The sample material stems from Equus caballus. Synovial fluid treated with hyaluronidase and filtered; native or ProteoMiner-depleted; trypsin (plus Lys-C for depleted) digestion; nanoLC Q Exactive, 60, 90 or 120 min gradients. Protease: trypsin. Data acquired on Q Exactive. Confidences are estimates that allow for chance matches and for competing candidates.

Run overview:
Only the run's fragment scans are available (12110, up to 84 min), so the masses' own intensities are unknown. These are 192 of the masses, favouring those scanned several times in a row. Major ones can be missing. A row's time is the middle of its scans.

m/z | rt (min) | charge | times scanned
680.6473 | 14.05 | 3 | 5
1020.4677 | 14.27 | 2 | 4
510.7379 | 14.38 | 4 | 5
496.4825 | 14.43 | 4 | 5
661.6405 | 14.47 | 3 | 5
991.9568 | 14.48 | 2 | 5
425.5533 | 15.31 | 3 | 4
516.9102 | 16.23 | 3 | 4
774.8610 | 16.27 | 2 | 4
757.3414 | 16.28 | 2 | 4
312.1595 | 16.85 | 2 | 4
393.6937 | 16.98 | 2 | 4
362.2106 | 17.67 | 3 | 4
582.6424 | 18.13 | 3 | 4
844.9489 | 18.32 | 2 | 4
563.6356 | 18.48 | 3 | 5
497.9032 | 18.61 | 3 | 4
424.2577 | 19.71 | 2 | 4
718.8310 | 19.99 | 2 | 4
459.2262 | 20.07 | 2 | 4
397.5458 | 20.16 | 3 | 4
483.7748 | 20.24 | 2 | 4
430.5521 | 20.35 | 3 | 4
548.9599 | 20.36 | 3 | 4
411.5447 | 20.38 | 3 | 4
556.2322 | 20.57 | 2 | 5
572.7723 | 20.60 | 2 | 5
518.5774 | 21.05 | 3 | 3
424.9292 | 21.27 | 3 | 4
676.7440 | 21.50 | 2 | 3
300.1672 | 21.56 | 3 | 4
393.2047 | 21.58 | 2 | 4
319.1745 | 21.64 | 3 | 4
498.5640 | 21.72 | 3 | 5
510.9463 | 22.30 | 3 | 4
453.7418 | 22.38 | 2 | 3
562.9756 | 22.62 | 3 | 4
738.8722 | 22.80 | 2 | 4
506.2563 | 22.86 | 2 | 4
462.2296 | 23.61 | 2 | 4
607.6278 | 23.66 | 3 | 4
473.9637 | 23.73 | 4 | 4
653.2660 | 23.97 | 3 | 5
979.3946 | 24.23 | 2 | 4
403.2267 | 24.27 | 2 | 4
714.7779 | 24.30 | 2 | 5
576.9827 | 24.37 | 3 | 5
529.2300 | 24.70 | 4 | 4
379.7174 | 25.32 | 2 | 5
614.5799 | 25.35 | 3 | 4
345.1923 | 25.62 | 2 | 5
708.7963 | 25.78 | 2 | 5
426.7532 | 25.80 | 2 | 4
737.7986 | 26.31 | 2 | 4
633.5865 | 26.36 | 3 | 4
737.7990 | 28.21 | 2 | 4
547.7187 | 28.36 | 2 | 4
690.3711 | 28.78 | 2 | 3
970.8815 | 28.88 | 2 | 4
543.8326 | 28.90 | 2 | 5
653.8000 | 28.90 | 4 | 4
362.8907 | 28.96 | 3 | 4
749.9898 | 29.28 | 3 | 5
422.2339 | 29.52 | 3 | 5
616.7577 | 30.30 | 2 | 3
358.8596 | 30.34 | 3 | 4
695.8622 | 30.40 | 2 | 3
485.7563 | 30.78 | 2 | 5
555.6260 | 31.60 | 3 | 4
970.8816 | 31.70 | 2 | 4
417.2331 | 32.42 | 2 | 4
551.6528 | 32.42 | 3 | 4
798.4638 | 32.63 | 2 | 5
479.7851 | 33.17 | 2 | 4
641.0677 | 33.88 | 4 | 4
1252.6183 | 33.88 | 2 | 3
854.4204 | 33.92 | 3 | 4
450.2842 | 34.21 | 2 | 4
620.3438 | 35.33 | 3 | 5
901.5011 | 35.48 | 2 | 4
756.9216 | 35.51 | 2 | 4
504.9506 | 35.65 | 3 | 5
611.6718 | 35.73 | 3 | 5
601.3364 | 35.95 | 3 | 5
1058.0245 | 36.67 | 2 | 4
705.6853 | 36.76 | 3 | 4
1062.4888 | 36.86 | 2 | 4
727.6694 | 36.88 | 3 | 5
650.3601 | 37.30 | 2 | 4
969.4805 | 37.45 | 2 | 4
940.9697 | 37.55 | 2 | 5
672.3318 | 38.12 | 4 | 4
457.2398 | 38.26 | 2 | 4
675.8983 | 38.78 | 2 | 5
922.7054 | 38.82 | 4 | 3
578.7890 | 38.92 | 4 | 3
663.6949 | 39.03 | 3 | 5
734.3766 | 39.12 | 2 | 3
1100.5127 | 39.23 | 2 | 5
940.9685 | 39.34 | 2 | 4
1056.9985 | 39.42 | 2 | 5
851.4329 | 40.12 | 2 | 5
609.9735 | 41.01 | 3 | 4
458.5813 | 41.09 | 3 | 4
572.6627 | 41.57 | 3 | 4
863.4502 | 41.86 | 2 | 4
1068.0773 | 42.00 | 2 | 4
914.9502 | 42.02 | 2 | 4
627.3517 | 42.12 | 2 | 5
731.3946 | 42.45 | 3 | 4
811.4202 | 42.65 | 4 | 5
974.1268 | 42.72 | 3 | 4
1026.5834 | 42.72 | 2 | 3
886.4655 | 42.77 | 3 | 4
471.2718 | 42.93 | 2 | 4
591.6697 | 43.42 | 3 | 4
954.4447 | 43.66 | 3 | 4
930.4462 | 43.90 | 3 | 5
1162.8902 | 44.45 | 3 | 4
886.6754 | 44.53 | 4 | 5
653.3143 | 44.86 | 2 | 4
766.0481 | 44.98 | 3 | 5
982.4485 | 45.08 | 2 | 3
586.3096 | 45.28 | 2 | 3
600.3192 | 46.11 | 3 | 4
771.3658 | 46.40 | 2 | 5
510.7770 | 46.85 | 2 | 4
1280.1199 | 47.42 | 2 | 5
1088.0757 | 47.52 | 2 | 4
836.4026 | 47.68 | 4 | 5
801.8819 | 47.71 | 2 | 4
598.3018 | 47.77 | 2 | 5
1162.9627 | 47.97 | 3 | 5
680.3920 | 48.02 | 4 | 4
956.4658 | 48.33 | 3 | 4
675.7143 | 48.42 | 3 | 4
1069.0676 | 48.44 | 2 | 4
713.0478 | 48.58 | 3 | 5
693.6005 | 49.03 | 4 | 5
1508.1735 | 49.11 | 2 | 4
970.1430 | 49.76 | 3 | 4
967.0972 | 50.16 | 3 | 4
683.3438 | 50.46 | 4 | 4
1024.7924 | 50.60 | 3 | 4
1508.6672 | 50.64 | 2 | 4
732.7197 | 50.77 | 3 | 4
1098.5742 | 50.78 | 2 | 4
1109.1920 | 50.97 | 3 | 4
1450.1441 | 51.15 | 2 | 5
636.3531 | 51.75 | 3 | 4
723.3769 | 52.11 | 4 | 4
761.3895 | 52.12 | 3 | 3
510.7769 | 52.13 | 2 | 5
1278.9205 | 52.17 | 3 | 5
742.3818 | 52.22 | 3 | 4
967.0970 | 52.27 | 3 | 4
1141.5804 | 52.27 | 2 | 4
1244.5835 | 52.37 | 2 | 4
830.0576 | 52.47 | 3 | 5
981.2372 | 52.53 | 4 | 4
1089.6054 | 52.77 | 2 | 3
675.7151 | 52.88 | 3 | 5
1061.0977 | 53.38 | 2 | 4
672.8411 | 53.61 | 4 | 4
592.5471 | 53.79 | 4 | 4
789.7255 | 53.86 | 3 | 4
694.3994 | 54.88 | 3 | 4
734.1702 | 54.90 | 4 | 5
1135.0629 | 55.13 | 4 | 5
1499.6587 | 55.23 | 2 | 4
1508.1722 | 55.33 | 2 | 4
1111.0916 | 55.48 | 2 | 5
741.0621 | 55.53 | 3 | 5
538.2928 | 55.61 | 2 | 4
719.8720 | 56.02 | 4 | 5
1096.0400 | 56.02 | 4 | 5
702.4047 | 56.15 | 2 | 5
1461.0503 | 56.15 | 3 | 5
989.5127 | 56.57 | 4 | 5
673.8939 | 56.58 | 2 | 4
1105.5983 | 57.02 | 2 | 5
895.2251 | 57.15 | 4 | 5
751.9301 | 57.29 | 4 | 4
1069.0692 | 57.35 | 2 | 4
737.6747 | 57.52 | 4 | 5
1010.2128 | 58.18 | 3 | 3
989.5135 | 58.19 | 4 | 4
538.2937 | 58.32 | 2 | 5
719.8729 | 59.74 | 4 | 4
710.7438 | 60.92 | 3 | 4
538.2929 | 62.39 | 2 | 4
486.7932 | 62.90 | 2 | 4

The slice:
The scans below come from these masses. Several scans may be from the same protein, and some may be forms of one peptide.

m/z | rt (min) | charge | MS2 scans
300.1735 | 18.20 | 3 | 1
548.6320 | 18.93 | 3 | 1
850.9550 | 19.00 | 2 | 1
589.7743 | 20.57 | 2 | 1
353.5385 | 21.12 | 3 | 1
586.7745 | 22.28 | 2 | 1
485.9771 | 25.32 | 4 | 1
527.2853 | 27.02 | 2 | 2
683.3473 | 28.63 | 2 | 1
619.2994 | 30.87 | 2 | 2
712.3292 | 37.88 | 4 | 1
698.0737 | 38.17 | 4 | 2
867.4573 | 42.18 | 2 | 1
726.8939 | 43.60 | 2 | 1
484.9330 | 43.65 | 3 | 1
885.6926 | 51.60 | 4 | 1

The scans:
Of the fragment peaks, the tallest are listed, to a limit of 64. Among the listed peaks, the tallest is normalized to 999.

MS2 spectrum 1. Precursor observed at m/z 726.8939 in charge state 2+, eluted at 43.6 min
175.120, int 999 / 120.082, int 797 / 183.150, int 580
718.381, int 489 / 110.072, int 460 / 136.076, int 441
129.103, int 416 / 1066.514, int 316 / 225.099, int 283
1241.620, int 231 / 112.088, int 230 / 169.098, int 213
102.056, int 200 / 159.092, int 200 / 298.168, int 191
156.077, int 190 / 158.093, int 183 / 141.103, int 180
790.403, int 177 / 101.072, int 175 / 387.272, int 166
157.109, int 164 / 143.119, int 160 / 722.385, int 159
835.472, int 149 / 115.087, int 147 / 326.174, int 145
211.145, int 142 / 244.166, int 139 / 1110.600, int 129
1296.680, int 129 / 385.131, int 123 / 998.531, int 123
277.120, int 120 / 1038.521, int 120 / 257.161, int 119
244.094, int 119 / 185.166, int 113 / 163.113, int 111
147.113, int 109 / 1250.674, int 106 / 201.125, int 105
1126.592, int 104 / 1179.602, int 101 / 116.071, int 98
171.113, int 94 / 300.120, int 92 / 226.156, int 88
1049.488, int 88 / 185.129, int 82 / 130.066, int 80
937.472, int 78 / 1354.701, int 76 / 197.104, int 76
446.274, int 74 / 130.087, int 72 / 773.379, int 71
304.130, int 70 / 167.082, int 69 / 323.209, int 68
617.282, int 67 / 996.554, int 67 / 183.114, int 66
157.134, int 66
Peptide candidates:
  RWNGYLFELVR [confident]
From: Histidine-rich glycoprotein (hrg, A0A915VF08)
Fragment assignments: 102.056 is imm. E; 112.088 is imm. R-NH3; 120.082 is imm. F; 136.076 is imm. Y; 157.109 is y1-H2O; 158.093 is y1-NH3; 159.092 is imm. W; 175.120 is y1; 257.161 is y2-NH3; 387.272 is y3; 718.381 is precursor-NH3++; 773.379 is b6-NH3; 790.403 is b6; 937.472 is b7; 996.554 is y8; 1038.521 is a8; 1049.488 is b8-NH3; 1066.514 is b8; 1110.600 is y9; 1179.602 is b9; 1296.680 is y10

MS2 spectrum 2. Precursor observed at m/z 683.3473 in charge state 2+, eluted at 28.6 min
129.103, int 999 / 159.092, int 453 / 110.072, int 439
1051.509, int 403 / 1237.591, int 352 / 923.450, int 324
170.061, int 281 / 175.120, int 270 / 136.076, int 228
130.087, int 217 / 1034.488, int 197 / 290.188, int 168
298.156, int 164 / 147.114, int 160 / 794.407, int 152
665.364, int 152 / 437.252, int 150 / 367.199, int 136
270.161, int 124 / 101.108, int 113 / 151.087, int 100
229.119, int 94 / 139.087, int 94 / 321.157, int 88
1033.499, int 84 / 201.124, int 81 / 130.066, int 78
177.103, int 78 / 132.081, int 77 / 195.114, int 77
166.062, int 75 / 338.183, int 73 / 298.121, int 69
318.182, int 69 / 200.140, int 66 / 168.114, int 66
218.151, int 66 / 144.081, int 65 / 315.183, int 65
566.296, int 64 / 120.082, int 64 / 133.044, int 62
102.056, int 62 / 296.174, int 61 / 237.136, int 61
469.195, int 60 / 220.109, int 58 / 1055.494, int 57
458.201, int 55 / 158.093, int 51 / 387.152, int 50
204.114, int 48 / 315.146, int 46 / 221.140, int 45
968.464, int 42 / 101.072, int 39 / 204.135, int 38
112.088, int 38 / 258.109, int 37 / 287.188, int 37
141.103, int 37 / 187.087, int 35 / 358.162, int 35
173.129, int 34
Peptide candidates:
  KWQEEVEVYR [confident]
From: Apolipoprotein A-I (APOA1, A0A9L0RR06)
Fragment assignments: 101.072 is imm. Q; 101.108 is a1; 102.056 is imm. E; 112.088 is imm. R-NH3; 136.076 is imm. Y; 158.093 is y1-NH3; 159.092 is imm. W; 175.120 is y1; 201.124 is int(EV-CO); 229.119 is int(EV); 258.109 is int(QE); 287.188 is a2; 298.156 is b2-NH3; 315.146 is int(WQ); 315.183 is b2; 321.157 is y2-NH3; 338.183 is y2; 358.162 is int(EEV); 387.152 is int(QEE); 437.252 is y3; 566.296 is y4; 665.364 is y5; 794.407 is y6; 923.450 is y7; 1033.499 is y8-H2O; 1034.488 is y8-NH3; 1051.509 is y8; 1237.591 is y9

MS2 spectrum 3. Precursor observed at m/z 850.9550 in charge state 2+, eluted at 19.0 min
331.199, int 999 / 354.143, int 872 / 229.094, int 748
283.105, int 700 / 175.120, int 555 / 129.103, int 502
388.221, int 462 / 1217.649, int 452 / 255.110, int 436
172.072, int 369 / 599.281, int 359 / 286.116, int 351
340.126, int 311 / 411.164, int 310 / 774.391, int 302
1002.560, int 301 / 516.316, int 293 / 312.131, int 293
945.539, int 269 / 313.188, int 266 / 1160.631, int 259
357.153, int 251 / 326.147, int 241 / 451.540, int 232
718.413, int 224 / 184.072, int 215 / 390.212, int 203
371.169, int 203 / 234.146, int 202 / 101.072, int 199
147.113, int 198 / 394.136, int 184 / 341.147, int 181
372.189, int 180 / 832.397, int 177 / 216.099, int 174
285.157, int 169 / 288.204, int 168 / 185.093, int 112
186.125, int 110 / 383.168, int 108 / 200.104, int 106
Peptide candidates:
  GNGAAISQGVQTTK[Carbamidomethyl]PSK [likely]
From: Immmunoglobulin lambda light chain variable region (IGL, A0A0A1E6F4), if the peptide is right
Fragment assignments: 101.072 is imm. Q; 129.103 is y1-H2O; 147.113 is y1; 172.072 is b2; 185.093 is int(PS); 200.104 is int(GAA); 216.099 is int(SQ); 229.094 is b3; 234.146 is y2; 283.105 is b4-NH3; 285.157 is int(QGV); 313.188 is y3-H2O; 331.199 is y3; 354.143 is b5-NH3; 371.169 is b5; 372.189 is int(SQGV); 388.221 is int(TTK[Carbamidomethyl]); 516.316 is y4; 718.413 is y6; 945.539 is y8; 1002.560 is y9; 1217.649 is y11

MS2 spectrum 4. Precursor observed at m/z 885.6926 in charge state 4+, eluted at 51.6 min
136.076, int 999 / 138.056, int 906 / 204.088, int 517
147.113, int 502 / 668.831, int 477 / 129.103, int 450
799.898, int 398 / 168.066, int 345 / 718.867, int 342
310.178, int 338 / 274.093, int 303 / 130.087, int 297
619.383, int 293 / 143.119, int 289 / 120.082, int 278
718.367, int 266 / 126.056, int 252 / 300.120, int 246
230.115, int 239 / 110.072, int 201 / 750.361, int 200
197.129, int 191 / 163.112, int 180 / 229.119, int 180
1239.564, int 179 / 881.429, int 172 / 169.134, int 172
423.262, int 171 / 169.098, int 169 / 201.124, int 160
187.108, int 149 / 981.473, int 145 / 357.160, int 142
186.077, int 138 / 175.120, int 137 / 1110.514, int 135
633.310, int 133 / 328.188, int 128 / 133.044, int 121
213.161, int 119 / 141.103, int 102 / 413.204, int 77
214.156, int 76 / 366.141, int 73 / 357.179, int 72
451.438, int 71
Peptide candidates:
  [Carbamidomethyl]-IADAHVDKAESAAVYYLVLDVEESDC[Carbamidomethyl]PVLYK [unlikely]
  IAD[Carbamidomethyl]AHVDKAESAAVYYLVLDVEESDC[Carbamidomethyl]PVLYK [unlikely]
  IADAH[Carbamidomethyl]VDKAESAAVYYLVLDVEESDC[Carbamidomethyl]PVLYK [unlikely]
These differ only in where the modification sits.
From: Histidine-rich glycoprotein (hrg, A0A915VF08), if the peptide is right
Fragment assignments, assuming the first: 110.072 is imm. H; 129.103 is y1-H2O; 130.087 is y1-NH3; 133.044 is imm. C(cam); 136.076 is imm. Y; 143.119 is a1; 147.113 is y1; 169.134 is int(PV-CO); 197.129 is int(PV); 201.124 is int(LD-CO); 213.161 is int(LV); 214.156 is a2; 229.119 is int(LD); 230.115 is int(SAA); 310.178 is y2; 328.188 is int(VLD); 357.160 is int(C[Carbamidomethyl]PV); 357.179 is b3; 423.262 is y3; 619.383 is y5; 633.310 is b12++; 668.831 is b13++; 718.367 is b14++; 718.867 is b14++ isotope; 799.898 is b15++; 881.429 is b16++; 981.473 is y8; 1110.514 is y9; 1239.564 is y10

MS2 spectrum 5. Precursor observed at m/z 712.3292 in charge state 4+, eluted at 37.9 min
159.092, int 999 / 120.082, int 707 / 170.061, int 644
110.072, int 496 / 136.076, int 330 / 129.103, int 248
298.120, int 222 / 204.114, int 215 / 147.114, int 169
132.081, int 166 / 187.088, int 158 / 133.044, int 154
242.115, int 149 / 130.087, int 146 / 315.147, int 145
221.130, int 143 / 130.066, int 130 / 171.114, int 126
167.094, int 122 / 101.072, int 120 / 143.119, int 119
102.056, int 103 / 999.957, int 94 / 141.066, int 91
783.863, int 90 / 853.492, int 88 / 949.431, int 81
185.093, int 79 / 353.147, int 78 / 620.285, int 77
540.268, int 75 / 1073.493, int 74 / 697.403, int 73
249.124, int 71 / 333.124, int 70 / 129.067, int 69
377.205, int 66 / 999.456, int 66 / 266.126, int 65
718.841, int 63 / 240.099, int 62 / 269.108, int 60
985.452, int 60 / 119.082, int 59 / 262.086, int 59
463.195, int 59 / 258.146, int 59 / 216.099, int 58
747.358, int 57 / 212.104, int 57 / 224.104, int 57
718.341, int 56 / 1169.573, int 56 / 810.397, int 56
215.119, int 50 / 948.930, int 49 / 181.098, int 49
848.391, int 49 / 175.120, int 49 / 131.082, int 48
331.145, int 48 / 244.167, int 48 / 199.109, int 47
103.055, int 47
Peptide candidates:
  WQQGTTFTC[Carbamidomethyl]AVMHEALHNH[Carbamidomethyl]YTEK [likely]
From: Immunoglobulin heavy constant mu (IGHM, A0A5F5PLA4), if the peptide is right
Fragment assignments: 101.072 is imm. Q; 102.056 is imm. E; 110.072 is imm. H; 120.082 is imm. F; 129.103 is y1-H2O; 130.087 is y1-NH3; 133.044 is imm. C(cam); 136.076 is imm. Y; 143.119 is int(AV-CO); 147.114 is y1; 159.092 is imm. W; 171.114 is int(AV); 221.130 is int(TF-CO); 249.124 is int(TF); 258.146 is y2-H2O; 262.086 is int(TC[Carbamidomethyl]); 269.108 is int(MH); 298.120 is b2-NH3; 315.147 is b2; 331.145 is int(C[Carbamidomethyl]AV); 333.124 is int(TC[Carbamidomethyl]A); 377.205 is y3; 540.268 is y4; 718.341 is y11++; 718.841 is y11++ isotope; 783.863 is y12++; 848.391 is y6; 948.930 is y15++; 949.431 is precursor+++; 985.452 is y7; 999.456 is y16++; 999.957 is b17++; 1169.573 is y9

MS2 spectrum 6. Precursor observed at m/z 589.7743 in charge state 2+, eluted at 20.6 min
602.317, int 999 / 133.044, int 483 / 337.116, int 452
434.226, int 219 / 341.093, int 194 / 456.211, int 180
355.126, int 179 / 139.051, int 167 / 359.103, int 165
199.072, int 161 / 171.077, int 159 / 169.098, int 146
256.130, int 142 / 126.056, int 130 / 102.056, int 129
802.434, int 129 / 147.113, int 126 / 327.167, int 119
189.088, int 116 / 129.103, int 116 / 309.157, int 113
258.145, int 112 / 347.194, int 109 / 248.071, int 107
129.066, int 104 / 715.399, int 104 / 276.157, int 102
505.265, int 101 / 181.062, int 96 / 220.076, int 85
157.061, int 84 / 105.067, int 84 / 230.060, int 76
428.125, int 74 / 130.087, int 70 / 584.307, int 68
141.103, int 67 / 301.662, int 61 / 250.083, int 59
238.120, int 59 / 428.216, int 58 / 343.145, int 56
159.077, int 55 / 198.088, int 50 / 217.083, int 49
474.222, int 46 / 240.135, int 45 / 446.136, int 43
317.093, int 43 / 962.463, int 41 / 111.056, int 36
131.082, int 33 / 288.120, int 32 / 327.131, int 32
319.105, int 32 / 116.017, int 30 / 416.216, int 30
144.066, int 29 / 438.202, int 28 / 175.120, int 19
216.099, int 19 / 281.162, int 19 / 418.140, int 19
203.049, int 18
Peptide candidates:
  ESC[Carbamidomethyl]SLPASAEK [confident]
From: Complement component C7 (C7, A0A9L0TLN0)
Fragment assignments: 102.056 is a1; 129.103 is y1-H2O; 130.087 is y1-NH3; 131.082 is int(AS-CO); 133.044 is imm. C(cam); 141.103 is int(PA-CO); 147.113 is y1; 159.077 is int(AS); 169.098 is int(PA); 189.088 is a2; 199.072 is b2-H2O; 217.083 is b2; 220.076 is int(SC[Carbamidomethyl]-CO); 230.060 is int(SC[Carbamidomethyl]-H2O); 238.120 is int(PAS-H2O); 248.071 is int(SC[Carbamidomethyl]); 256.130 is int(PAS); 258.145 is y2-H2O; 276.157 is y2; 288.120 is int(SAE); 301.662 is y6++; 327.167 is int(PASA); 347.194 is y3; 359.103 is b3-H2O; 416.216 is y4-H2O; 434.226 is y4; 446.136 is b4-H2O; 456.211 is int(PASAE); 505.265 is y5; 584.307 is y6-H2O; 602.317 is y6; 715.399 is y7; 802.434 is y8; 962.463 is y9

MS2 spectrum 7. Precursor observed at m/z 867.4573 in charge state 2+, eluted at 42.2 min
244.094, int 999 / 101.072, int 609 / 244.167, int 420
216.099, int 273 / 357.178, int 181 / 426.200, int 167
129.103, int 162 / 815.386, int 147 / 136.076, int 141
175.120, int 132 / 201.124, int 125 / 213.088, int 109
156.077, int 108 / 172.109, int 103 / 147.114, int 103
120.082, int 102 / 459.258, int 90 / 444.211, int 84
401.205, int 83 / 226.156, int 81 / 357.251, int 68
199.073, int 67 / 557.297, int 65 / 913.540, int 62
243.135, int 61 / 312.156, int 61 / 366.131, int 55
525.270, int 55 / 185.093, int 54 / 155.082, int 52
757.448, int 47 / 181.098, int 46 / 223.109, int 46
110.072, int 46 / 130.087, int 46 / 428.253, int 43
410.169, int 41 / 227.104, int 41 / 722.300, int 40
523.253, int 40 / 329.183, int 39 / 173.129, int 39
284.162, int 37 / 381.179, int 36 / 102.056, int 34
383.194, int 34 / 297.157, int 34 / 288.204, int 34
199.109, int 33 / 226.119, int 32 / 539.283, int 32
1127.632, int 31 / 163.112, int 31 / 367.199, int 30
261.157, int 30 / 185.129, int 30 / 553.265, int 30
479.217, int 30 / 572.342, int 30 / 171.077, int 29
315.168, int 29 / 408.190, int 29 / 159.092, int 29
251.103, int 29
Peptide candidates:
  [Carbamidomethyl]-ADLSYDVGVSALEIPK [likely]
From: Histidine-rich glycoprotein (hrg, A0A915VF08), if the peptide is right
Fragment assignments: 101.072 is a1; 102.056 is imm. E; 129.103 is y1-H2O; 130.087 is y1-NH3; 136.076 is imm. Y; 147.114 is y1; 173.129 is int(LS-CO); 185.129 is int(AL); 201.124 is int(LS); 216.099 is a2; 223.109 is int(SY-CO); 226.156 is y2-H2O; 243.135 is int(LE); 244.094 is b2; 244.167 is y2; 251.103 is int(SY); 315.168 is int(GVSA); 329.183 is a3; 357.178 is b3; 357.251 is y3; 366.131 is int(SYD); 401.205 is int(SALE); 426.200 is b4-H2O; 444.211 is b4; 479.217 is int(DLSY); 722.300 is b6; 757.448 is y7; 913.540 is y9; 1127.632 is y11

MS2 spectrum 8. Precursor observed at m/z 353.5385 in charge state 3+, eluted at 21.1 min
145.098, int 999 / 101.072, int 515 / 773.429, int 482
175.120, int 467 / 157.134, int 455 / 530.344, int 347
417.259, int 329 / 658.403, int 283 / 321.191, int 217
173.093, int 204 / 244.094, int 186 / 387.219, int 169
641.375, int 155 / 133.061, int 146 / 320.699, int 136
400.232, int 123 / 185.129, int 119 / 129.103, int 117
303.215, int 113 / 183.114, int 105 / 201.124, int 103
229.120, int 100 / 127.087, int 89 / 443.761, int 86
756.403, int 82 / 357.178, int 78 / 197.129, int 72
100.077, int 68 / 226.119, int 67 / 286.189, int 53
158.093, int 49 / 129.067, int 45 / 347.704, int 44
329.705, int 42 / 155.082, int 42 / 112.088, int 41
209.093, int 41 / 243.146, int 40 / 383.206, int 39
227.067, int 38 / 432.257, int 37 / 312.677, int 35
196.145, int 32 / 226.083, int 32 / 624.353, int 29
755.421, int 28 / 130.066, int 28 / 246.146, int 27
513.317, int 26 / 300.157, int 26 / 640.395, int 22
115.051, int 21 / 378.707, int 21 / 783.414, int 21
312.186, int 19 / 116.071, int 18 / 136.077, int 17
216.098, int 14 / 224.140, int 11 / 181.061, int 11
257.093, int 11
Peptide candidates:
  TALDQINKR [confident]
From: Histidine-rich glycoprotein (hrg, A0A915VF08)
Fragment assignments: 101.072 is imm. Q; 112.088 is imm. R-NH3; 145.098 is a2; 155.082 is b2-H2O; 157.134 is int(AL-CO); 158.093 is y1-NH3; 173.093 is b2; 175.120 is y1; 185.129 is int(AL); 201.124 is int(LD-CO); 216.098 is int(DQ-CO); 229.120 is int(LD); 243.146 is int(NK); 244.094 is int(DQ); 286.189 is y2-NH3; 300.157 is int(ALD); 303.215 is y2; 321.191 is y5-NH3++; 329.705 is y5++; 357.178 is int(LDQ); 378.707 is y6-NH3++; 387.219 is y6++; 400.232 is y3-NH3; 417.259 is y3; 443.761 is y7++; 513.317 is y4-NH3; 530.344 is y4; 641.375 is y5-NH3; 658.403 is y5; 755.421 is y6-H2O; 773.429 is y6

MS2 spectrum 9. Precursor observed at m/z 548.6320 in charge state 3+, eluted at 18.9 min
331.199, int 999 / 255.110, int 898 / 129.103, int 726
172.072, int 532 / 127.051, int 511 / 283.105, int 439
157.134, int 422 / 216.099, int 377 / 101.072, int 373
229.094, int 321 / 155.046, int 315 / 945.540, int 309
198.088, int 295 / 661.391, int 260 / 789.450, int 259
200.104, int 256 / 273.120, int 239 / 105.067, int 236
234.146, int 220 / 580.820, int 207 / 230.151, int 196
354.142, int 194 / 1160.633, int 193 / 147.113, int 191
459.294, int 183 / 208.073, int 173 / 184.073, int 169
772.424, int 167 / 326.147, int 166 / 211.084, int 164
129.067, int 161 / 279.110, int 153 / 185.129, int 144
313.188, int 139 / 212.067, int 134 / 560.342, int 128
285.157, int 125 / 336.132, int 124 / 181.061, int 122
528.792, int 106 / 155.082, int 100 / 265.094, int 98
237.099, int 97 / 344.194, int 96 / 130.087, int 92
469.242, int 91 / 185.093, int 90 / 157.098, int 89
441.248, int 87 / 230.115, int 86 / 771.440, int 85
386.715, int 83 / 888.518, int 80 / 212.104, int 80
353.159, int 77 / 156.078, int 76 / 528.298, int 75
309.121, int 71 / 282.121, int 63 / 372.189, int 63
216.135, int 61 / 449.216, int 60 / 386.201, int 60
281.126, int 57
Peptide candidates:
  GNGAAISQGVQTTKPSK [confident]
From: Immmunoglobulin lambda light chain variable region (IGL, A0A0A1E6F4)
Fragment assignments: 101.072 is imm. Q; 129.067 is int(GA); 129.103 is y1-H2O; 130.087 is y1-NH3; 147.113 is y1; 155.046 is b2-NH3; 157.098 is y3-H2O++; 157.134 is int(AI-CO); 172.072 is b2; 185.093 is int(PS); 185.129 is int(AI); 198.088 is int(SQ-H2O); 200.104 is int(GAA); 211.084 is b3-H2O; 212.067 is b3-NH3; 212.104 is int(QT-H2O); 216.099 is int(SQ); 216.135 is y2-H2O; 229.094 is b3; 230.115 is int(QT); 230.151 is y4++; 234.146 is y2; 255.110 is int(SQG-H2O); 273.120 is int(SQG); 282.121 is b4-H2O; 283.105 is b4-NH3; 285.157 is int(QGV); 313.188 is y3-H2O; 331.199 is y3; 353.159 is b5-H2O; 354.142 is b5-NH3; 372.189 is int(SQGV); 386.715 is y7-NH3++; 459.294 is y4; 528.298 is y10-H2O++; 528.792 is y10-NH3++; 560.342 is y5; 580.820 is y11++; 661.391 is y6; 771.440 is y7-H2O; 772.424 is y7-NH3; 789.450 is y7; 888.518 is y8; 945.540 is y9; 1160.633 is y11

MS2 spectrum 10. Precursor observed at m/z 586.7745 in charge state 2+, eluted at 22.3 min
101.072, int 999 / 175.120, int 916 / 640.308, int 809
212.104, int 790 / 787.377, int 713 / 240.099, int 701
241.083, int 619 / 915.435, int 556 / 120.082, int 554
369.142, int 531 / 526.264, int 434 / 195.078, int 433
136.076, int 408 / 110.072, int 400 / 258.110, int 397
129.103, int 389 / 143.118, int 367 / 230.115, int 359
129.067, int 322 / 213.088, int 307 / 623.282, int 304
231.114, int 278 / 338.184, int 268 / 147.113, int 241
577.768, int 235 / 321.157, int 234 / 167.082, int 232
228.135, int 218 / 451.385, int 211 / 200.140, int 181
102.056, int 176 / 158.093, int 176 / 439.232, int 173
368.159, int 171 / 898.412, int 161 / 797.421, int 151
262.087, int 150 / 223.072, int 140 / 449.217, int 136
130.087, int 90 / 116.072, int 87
Peptide candidates:
  QEQFNSTYR [confident]
From: Immunoglobulin heavy constant mu (IGHM, A0A5F5PLA4)
Fragment assignments: 101.072 is a1; 102.056 is imm. E; 120.082 is imm. F; 136.076 is imm. Y; 158.093 is y1-NH3; 175.120 is y1; 230.115 is a2; 240.099 is b2-H2O; 241.083 is b2-NH3; 258.110 is b2; 321.157 is y2-NH3; 338.184 is y2; 368.159 is b3-H2O; 369.142 is b3-NH3; 439.232 is y3; 449.217 is y7-H2O++; 526.264 is y4; 577.768 is precursor-H2O++; 623.282 is y5-NH3; 640.308 is y5; 787.377 is y6; 898.412 is y7-NH3; 915.435 is y7

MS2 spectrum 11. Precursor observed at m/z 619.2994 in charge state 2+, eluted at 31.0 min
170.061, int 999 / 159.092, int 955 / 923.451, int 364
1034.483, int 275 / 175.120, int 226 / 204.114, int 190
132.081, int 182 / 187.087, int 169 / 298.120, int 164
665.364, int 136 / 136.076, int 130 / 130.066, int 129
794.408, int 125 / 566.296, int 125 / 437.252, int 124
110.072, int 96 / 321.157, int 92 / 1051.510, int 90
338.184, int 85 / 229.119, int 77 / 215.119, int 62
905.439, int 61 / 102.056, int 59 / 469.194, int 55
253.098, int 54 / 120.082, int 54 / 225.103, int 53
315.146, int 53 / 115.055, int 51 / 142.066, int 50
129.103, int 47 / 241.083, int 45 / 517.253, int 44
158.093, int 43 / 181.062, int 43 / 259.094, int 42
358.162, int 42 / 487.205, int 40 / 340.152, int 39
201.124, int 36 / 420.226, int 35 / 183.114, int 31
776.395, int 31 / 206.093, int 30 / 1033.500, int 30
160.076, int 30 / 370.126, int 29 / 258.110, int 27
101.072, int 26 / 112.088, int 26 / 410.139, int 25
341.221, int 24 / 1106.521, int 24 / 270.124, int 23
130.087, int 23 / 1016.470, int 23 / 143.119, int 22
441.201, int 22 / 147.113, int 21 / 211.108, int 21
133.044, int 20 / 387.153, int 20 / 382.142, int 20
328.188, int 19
Compared with scan 2, this peptide measures about 128.10 Da lighter. Shared peaks include scan 2's y1, y2, y3, y4, y5, y6, y7 and y8.
Peptide candidates:
  WQEEVEVYR [confident]
From: Apolipoprotein A-I (APOA1, A0A9L0RR06)
Fragment assignments: 101.072 is imm. Q; 102.056 is imm. E; 112.088 is imm. R-NH3; 136.076 is imm. Y; 158.093 is y1-NH3; 159.092 is imm. W; 175.120 is y1; 201.124 is int(EV-CO); 211.108 is int(EV-H2O); 229.119 is int(EV); 241.083 is int(EE-H2O); 258.110 is int(QE); 259.094 is int(EE); 298.120 is b2-NH3; 315.146 is b2; 321.157 is y2-NH3; 328.188 is int(VEV); 338.184 is y2; 340.152 is int(EEV-H2O); 358.162 is int(EEV); 387.153 is int(QEE); 420.226 is y3-NH3; 437.252 is y3; 487.205 is int(EEVE); 517.253 is y8-H2O++; 566.296 is y4; 665.364 is y5; 776.395 is y6-H2O; 794.408 is y6; 905.439 is y7-H2O; 923.451 is y7; 1033.500 is y8-H2O; 1034.483 is y8-NH3; 1051.510 is y8

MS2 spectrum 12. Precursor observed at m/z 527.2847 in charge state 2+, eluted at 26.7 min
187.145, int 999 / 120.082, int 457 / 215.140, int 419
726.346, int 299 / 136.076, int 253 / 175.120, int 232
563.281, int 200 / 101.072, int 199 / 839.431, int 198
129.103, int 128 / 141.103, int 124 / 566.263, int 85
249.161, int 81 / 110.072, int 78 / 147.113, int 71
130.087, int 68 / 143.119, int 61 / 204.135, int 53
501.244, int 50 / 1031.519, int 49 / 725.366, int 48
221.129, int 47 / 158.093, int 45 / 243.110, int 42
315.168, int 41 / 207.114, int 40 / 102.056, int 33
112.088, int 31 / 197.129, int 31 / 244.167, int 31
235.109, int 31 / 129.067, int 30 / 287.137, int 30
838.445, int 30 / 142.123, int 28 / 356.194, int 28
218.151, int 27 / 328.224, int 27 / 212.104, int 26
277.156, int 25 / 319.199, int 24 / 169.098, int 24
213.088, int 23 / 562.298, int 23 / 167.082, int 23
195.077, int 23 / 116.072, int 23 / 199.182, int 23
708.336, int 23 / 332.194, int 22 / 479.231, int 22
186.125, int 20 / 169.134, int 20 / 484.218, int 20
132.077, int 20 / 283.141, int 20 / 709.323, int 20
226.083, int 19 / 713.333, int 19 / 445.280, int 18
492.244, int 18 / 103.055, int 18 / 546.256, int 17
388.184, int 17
Peptide candidates:
  TLIYATN[Deamidated]TR [likely]
From: Immunoglobulin V-set domain-containing protein (A0A5F5PZ33), if the peptide is right
Fragment assignments: 112.088 is imm. R-NH3; 136.076 is imm. Y; 158.093 is y1-NH3; 175.120 is y1; 187.145 is a2; 197.129 is b2-H2O; 207.114 is int(YA-CO); 215.140 is b2; 235.109 is int(YA); 249.161 is int(IY-CO); 277.156 is int(IY); 328.224 is b3; 492.244 is y4; 546.256 is y5-NH3; 563.281 is y5; 708.336 is y6-H2O; 709.323 is y6-NH3; 726.346 is y6; 839.431 is y7

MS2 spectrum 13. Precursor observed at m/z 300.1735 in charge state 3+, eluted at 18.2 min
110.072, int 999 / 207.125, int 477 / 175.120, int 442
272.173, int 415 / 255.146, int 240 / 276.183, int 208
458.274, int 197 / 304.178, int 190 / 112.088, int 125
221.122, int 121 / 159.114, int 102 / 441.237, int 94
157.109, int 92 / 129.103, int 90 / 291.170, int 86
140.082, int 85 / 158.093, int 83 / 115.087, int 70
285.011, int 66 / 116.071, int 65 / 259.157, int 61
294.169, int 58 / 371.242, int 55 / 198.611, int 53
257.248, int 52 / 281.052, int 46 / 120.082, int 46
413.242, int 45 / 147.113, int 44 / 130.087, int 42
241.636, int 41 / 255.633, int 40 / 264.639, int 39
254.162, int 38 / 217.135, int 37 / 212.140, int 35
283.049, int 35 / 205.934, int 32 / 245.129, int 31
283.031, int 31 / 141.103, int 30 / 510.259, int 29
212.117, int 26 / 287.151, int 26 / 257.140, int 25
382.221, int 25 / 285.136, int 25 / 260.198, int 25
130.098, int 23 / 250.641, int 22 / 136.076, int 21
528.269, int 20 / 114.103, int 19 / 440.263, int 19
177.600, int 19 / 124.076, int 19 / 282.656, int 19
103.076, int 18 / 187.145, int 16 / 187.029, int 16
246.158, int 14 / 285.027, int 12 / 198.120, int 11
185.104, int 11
Peptide candidates:
  RFHSVPR [confident]
From: Extracellular matrix protein 1 (ECM1, F6QYS3)
Fragment assignments: 110.072 is imm. H; 112.088 is imm. R-NH3; 120.082 is imm. F; 157.109 is y1-H2O; 158.093 is y1-NH3; 175.120 is y1; 212.117 is b3-H2O++; 221.122 is b3++; 254.162 is y2-H2O; 255.146 is y2-NH3; 255.633 is b4-H2O++; 257.140 is int(FH-CO); 264.639 is b4++; 272.173 is y2; 276.183 is a2; 285.136 is int(FH); 287.151 is b2-NH3; 294.169 is precursor-H2O+++; 304.178 is b2; 371.242 is y3; 413.242 is a3; 440.263 is y4-H2O; 441.237 is b3; 458.274 is y4; 510.259 is b4-H2O; 528.269 is b4

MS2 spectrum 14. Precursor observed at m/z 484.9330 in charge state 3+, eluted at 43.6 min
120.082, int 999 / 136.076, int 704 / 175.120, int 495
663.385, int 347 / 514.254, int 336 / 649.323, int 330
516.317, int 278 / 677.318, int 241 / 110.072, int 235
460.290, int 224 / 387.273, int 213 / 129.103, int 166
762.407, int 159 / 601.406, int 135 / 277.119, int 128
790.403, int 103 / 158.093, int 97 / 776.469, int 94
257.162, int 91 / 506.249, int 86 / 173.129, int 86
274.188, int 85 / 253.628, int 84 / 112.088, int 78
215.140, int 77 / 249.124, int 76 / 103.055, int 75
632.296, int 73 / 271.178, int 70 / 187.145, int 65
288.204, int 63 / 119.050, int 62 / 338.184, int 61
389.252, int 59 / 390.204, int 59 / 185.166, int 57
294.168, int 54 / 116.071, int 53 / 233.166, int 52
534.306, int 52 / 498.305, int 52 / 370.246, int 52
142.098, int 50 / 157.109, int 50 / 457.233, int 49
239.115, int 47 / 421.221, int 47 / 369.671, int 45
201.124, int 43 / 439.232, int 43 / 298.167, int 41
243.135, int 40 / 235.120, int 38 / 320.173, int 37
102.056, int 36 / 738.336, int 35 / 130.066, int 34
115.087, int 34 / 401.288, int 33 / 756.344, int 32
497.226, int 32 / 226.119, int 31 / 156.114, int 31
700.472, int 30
The same neutral mass as scan 1, in a different charge state and at about the same time. The peaks in common include scan 1's b6, y1 and y3.
Peptide candidates:
  RWNGYLFELVR [confident]
From: Histidine-rich glycoprotein (hrg, A0A915VF08)
Fragment assignments: 102.056 is imm. E; 112.088 is imm. R-NH3; 120.082 is imm. F; 136.076 is imm. Y; 157.109 is y1-H2O; 158.093 is y1-NH3; 175.120 is y1; 215.140 is int(EL-CO); 243.135 is int(EL); 249.124 is int(FE-CO); 257.162 is y2-NH3; 274.188 is y2; 277.119 is int(FE); 370.246 is y3-NH3; 387.273 is y3; 390.204 is int(LFE); 457.233 is b3; 497.226 is b4-NH3; 498.305 is y4-H2O; 514.254 is b4; 516.317 is y4; 649.323 is a5; 663.385 is y5; 677.318 is b5; 762.407 is a6; 776.469 is y6; 790.403 is b6
Another precursor seems to contribute: SLHTLFGDKLC[Carbamidomethyl]TVATLR (4+), giving 201.124 is b2; 288.204 is y2; 338.184 is b3; 389.252 is y3; 439.232 is b4; 460.290 is y4

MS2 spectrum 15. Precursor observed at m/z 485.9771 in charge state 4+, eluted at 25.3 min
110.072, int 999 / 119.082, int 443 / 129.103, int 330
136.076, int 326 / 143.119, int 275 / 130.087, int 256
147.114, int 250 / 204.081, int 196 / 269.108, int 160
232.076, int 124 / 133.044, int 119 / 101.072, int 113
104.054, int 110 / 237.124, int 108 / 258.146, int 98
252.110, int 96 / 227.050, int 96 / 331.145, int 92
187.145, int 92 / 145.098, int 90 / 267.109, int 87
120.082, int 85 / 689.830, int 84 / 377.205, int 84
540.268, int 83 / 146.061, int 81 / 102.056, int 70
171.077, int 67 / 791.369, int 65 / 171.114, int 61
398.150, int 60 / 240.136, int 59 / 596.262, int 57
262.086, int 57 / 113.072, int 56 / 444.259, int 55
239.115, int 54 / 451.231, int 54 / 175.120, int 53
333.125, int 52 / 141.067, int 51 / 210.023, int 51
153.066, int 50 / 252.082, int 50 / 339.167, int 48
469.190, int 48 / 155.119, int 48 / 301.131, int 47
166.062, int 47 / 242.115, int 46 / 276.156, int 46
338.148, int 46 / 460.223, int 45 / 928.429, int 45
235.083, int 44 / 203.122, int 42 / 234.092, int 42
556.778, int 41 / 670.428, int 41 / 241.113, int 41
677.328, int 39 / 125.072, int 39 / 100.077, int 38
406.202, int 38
Peptide candidates:
  TC[Carbamidomethyl]AVMHEALHNHYTEK [confident]
From: Immunoglobulin heavy constant mu (IGHM, A0A5F5PLA4)
Fragment assignments: 102.056 is imm. E; 104.054 is imm. M; 110.072 is imm. H; 129.103 is y1-H2O; 130.087 is y1-NH3; 133.044 is imm. C(cam); 136.076 is imm. Y; 143.119 is int(AV-CO); 147.114 is y1; 171.114 is int(AV); 204.081 is int(C[Carbamidomethyl]A-CO); 232.076 is int(C[Carbamidomethyl]A); 234.092 is a2; 239.115 is int(HE-CO); 241.113 is int(MH-CO); 252.110 is int(HN); 258.146 is y2-H2O; 262.086 is b2; 267.109 is int(HE); 269.108 is int(MH); 276.156 is y2; 301.131 is int(HY); 331.145 is int(C[Carbamidomethyl]AV); 333.125 is b3; 338.148 is int(HEA); 339.167 is y5++; 377.205 is y3; 398.150 is int(MHE); 451.231 is int(HEAL); 460.223 is y11+++; 469.190 is int(MHEA); 540.268 is y4; 556.778 is y9++; 677.328 is y5; 689.830 is y11++; 791.369 is y6; 928.429 is y7

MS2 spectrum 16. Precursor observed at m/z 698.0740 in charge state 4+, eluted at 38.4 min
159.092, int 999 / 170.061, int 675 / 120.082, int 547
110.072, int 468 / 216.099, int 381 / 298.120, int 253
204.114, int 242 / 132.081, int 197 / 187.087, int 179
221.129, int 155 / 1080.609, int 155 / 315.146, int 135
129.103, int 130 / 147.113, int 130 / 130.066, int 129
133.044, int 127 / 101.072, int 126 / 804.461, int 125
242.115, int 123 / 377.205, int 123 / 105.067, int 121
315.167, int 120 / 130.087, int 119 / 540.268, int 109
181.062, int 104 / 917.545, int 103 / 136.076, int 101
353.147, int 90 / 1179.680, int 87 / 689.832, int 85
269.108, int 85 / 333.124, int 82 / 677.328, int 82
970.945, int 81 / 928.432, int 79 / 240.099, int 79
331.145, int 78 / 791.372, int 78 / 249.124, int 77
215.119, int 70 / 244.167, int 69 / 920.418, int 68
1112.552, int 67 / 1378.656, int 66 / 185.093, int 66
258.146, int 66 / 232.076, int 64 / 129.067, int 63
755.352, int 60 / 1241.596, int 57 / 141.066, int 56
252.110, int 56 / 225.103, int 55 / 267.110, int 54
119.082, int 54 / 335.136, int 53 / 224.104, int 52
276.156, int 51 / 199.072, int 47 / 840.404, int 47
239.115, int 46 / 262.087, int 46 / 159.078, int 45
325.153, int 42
Relative to scan 15, the neutral mass is about 848.39 Da heavier. The peaks in common include that scan's y1, y2, y3, y4, y5, y6, y7 and y11++.
Peptide candidates:
  WQQGTTFTC[Carbamidomethyl]AVMHEALHNHYTEK [confident]
From: Immunoglobulin heavy constant mu (IGHM, A0A5F5PLA4)
Fragment assignments: 101.072 is imm. Q; 110.072 is imm. H; 120.082 is imm. F; 129.103 is y1-H2O; 130.087 is y1-NH3; 133.044 is imm. C(cam); 136.076 is imm. Y; 141.066 is int(GT-H2O); 147.113 is y1; 159.078 is int(GT); 159.092 is imm. W; 221.129 is int(TF-CO); 232.076 is int(C[Carbamidomethyl]A); 239.115 is int(HE-CO); 249.124 is int(TF); 252.110 is int(HN); 258.146 is y2-H2O; 262.087 is int(TC[Carbamidomethyl]); 267.110 is int(HE); 269.108 is int(MH); 276.156 is y2; 298.120 is b2-NH3; 315.146 is b2; 331.145 is int(C[Carbamidomethyl]AV); 333.124 is int(TC[Carbamidomethyl]A); 377.205 is y3; 540.268 is y4; 677.328 is y5; 689.832 is y11++; 755.352 is y12++; 791.372 is y6; 840.404 is y14++; 920.418 is y15++; 928.432 is y7; 970.945 is y16++; 1112.552 is y9; 1241.596 is y10; 1378.656 is y11

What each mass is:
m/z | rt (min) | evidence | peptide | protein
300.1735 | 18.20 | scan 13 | RFHSVPR | ECM1
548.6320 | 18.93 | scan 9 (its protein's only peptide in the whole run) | GNGAAISQGVQTTKPSK | IGL (rests on one peptide)
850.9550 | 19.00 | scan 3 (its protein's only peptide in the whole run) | GNGAAISQGVQTTK[Carbamidomethyl]PSK (uncertain) | IGL, if the peptide is right (rests on one peptide)
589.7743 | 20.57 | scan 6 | ESC[Carbamidomethyl]SLPASAEK | Complement component C7 (A0A9L0TLN0)
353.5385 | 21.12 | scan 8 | TALDQINKR | hrg
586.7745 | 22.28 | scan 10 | QEQFNSTYR | IGHM
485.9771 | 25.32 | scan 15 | TC[Carbamidomethyl]AVMHEALHNHYTEK | IGHM
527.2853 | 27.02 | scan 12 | TLIYATN[Deamidated]TR (uncertain) | Immunoglobulin V-set domain-containing protein (A0A5F5PZ33), if the peptide is right
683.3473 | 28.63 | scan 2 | KWQEEVEVYR | APOA1
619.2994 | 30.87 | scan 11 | WQEEVEVYR | APOA1
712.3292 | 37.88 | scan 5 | WQQGTTFTC[Carbamidomethyl]AVMHEALHNH[Carbamidomethyl]YTEK (uncertain) | IGHM, if the peptide is right
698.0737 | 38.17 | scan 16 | WQQGTTFTC[Carbamidomethyl]AVMHEALHNHYTEK | IGHM
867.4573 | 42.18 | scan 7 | [Carbamidomethyl]-ADLSYDVGVSALEIPK (uncertain) | hrg, if the peptide is right
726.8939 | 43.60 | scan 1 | RWNGYLFELVR | hrg
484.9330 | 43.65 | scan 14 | RWNGYLFELVR | hrg
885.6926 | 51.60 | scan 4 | [Carbamidomethyl]-IADAHVDKAESAAVYYLVLDVEESDC[Carbamidomethyl]PVLYK (only a guess) | hrg, if the peptide is right

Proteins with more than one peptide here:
- Scans 1, 8 and 14: 2 peptides of Histidine-rich glycoprotein (hrg, A0A915VF08). These scans cover residues 36-55 of its 509 residues. Scans 4 and 7 may belong here too.
- Scans 2 and 11: 2 peptides of Apolipoprotein A-I (APOA1, A0A9L0RR06). These scans cover residues 130-139 of its 251 residues.
- Scans 10, 15 and 16: 3 peptides of Immunoglobulin heavy constant mu (IGHM, A0A5F5PLA4). These scans cover residues 300-308 and 426-448 of its 525 residues. Scan 5 may belong here too.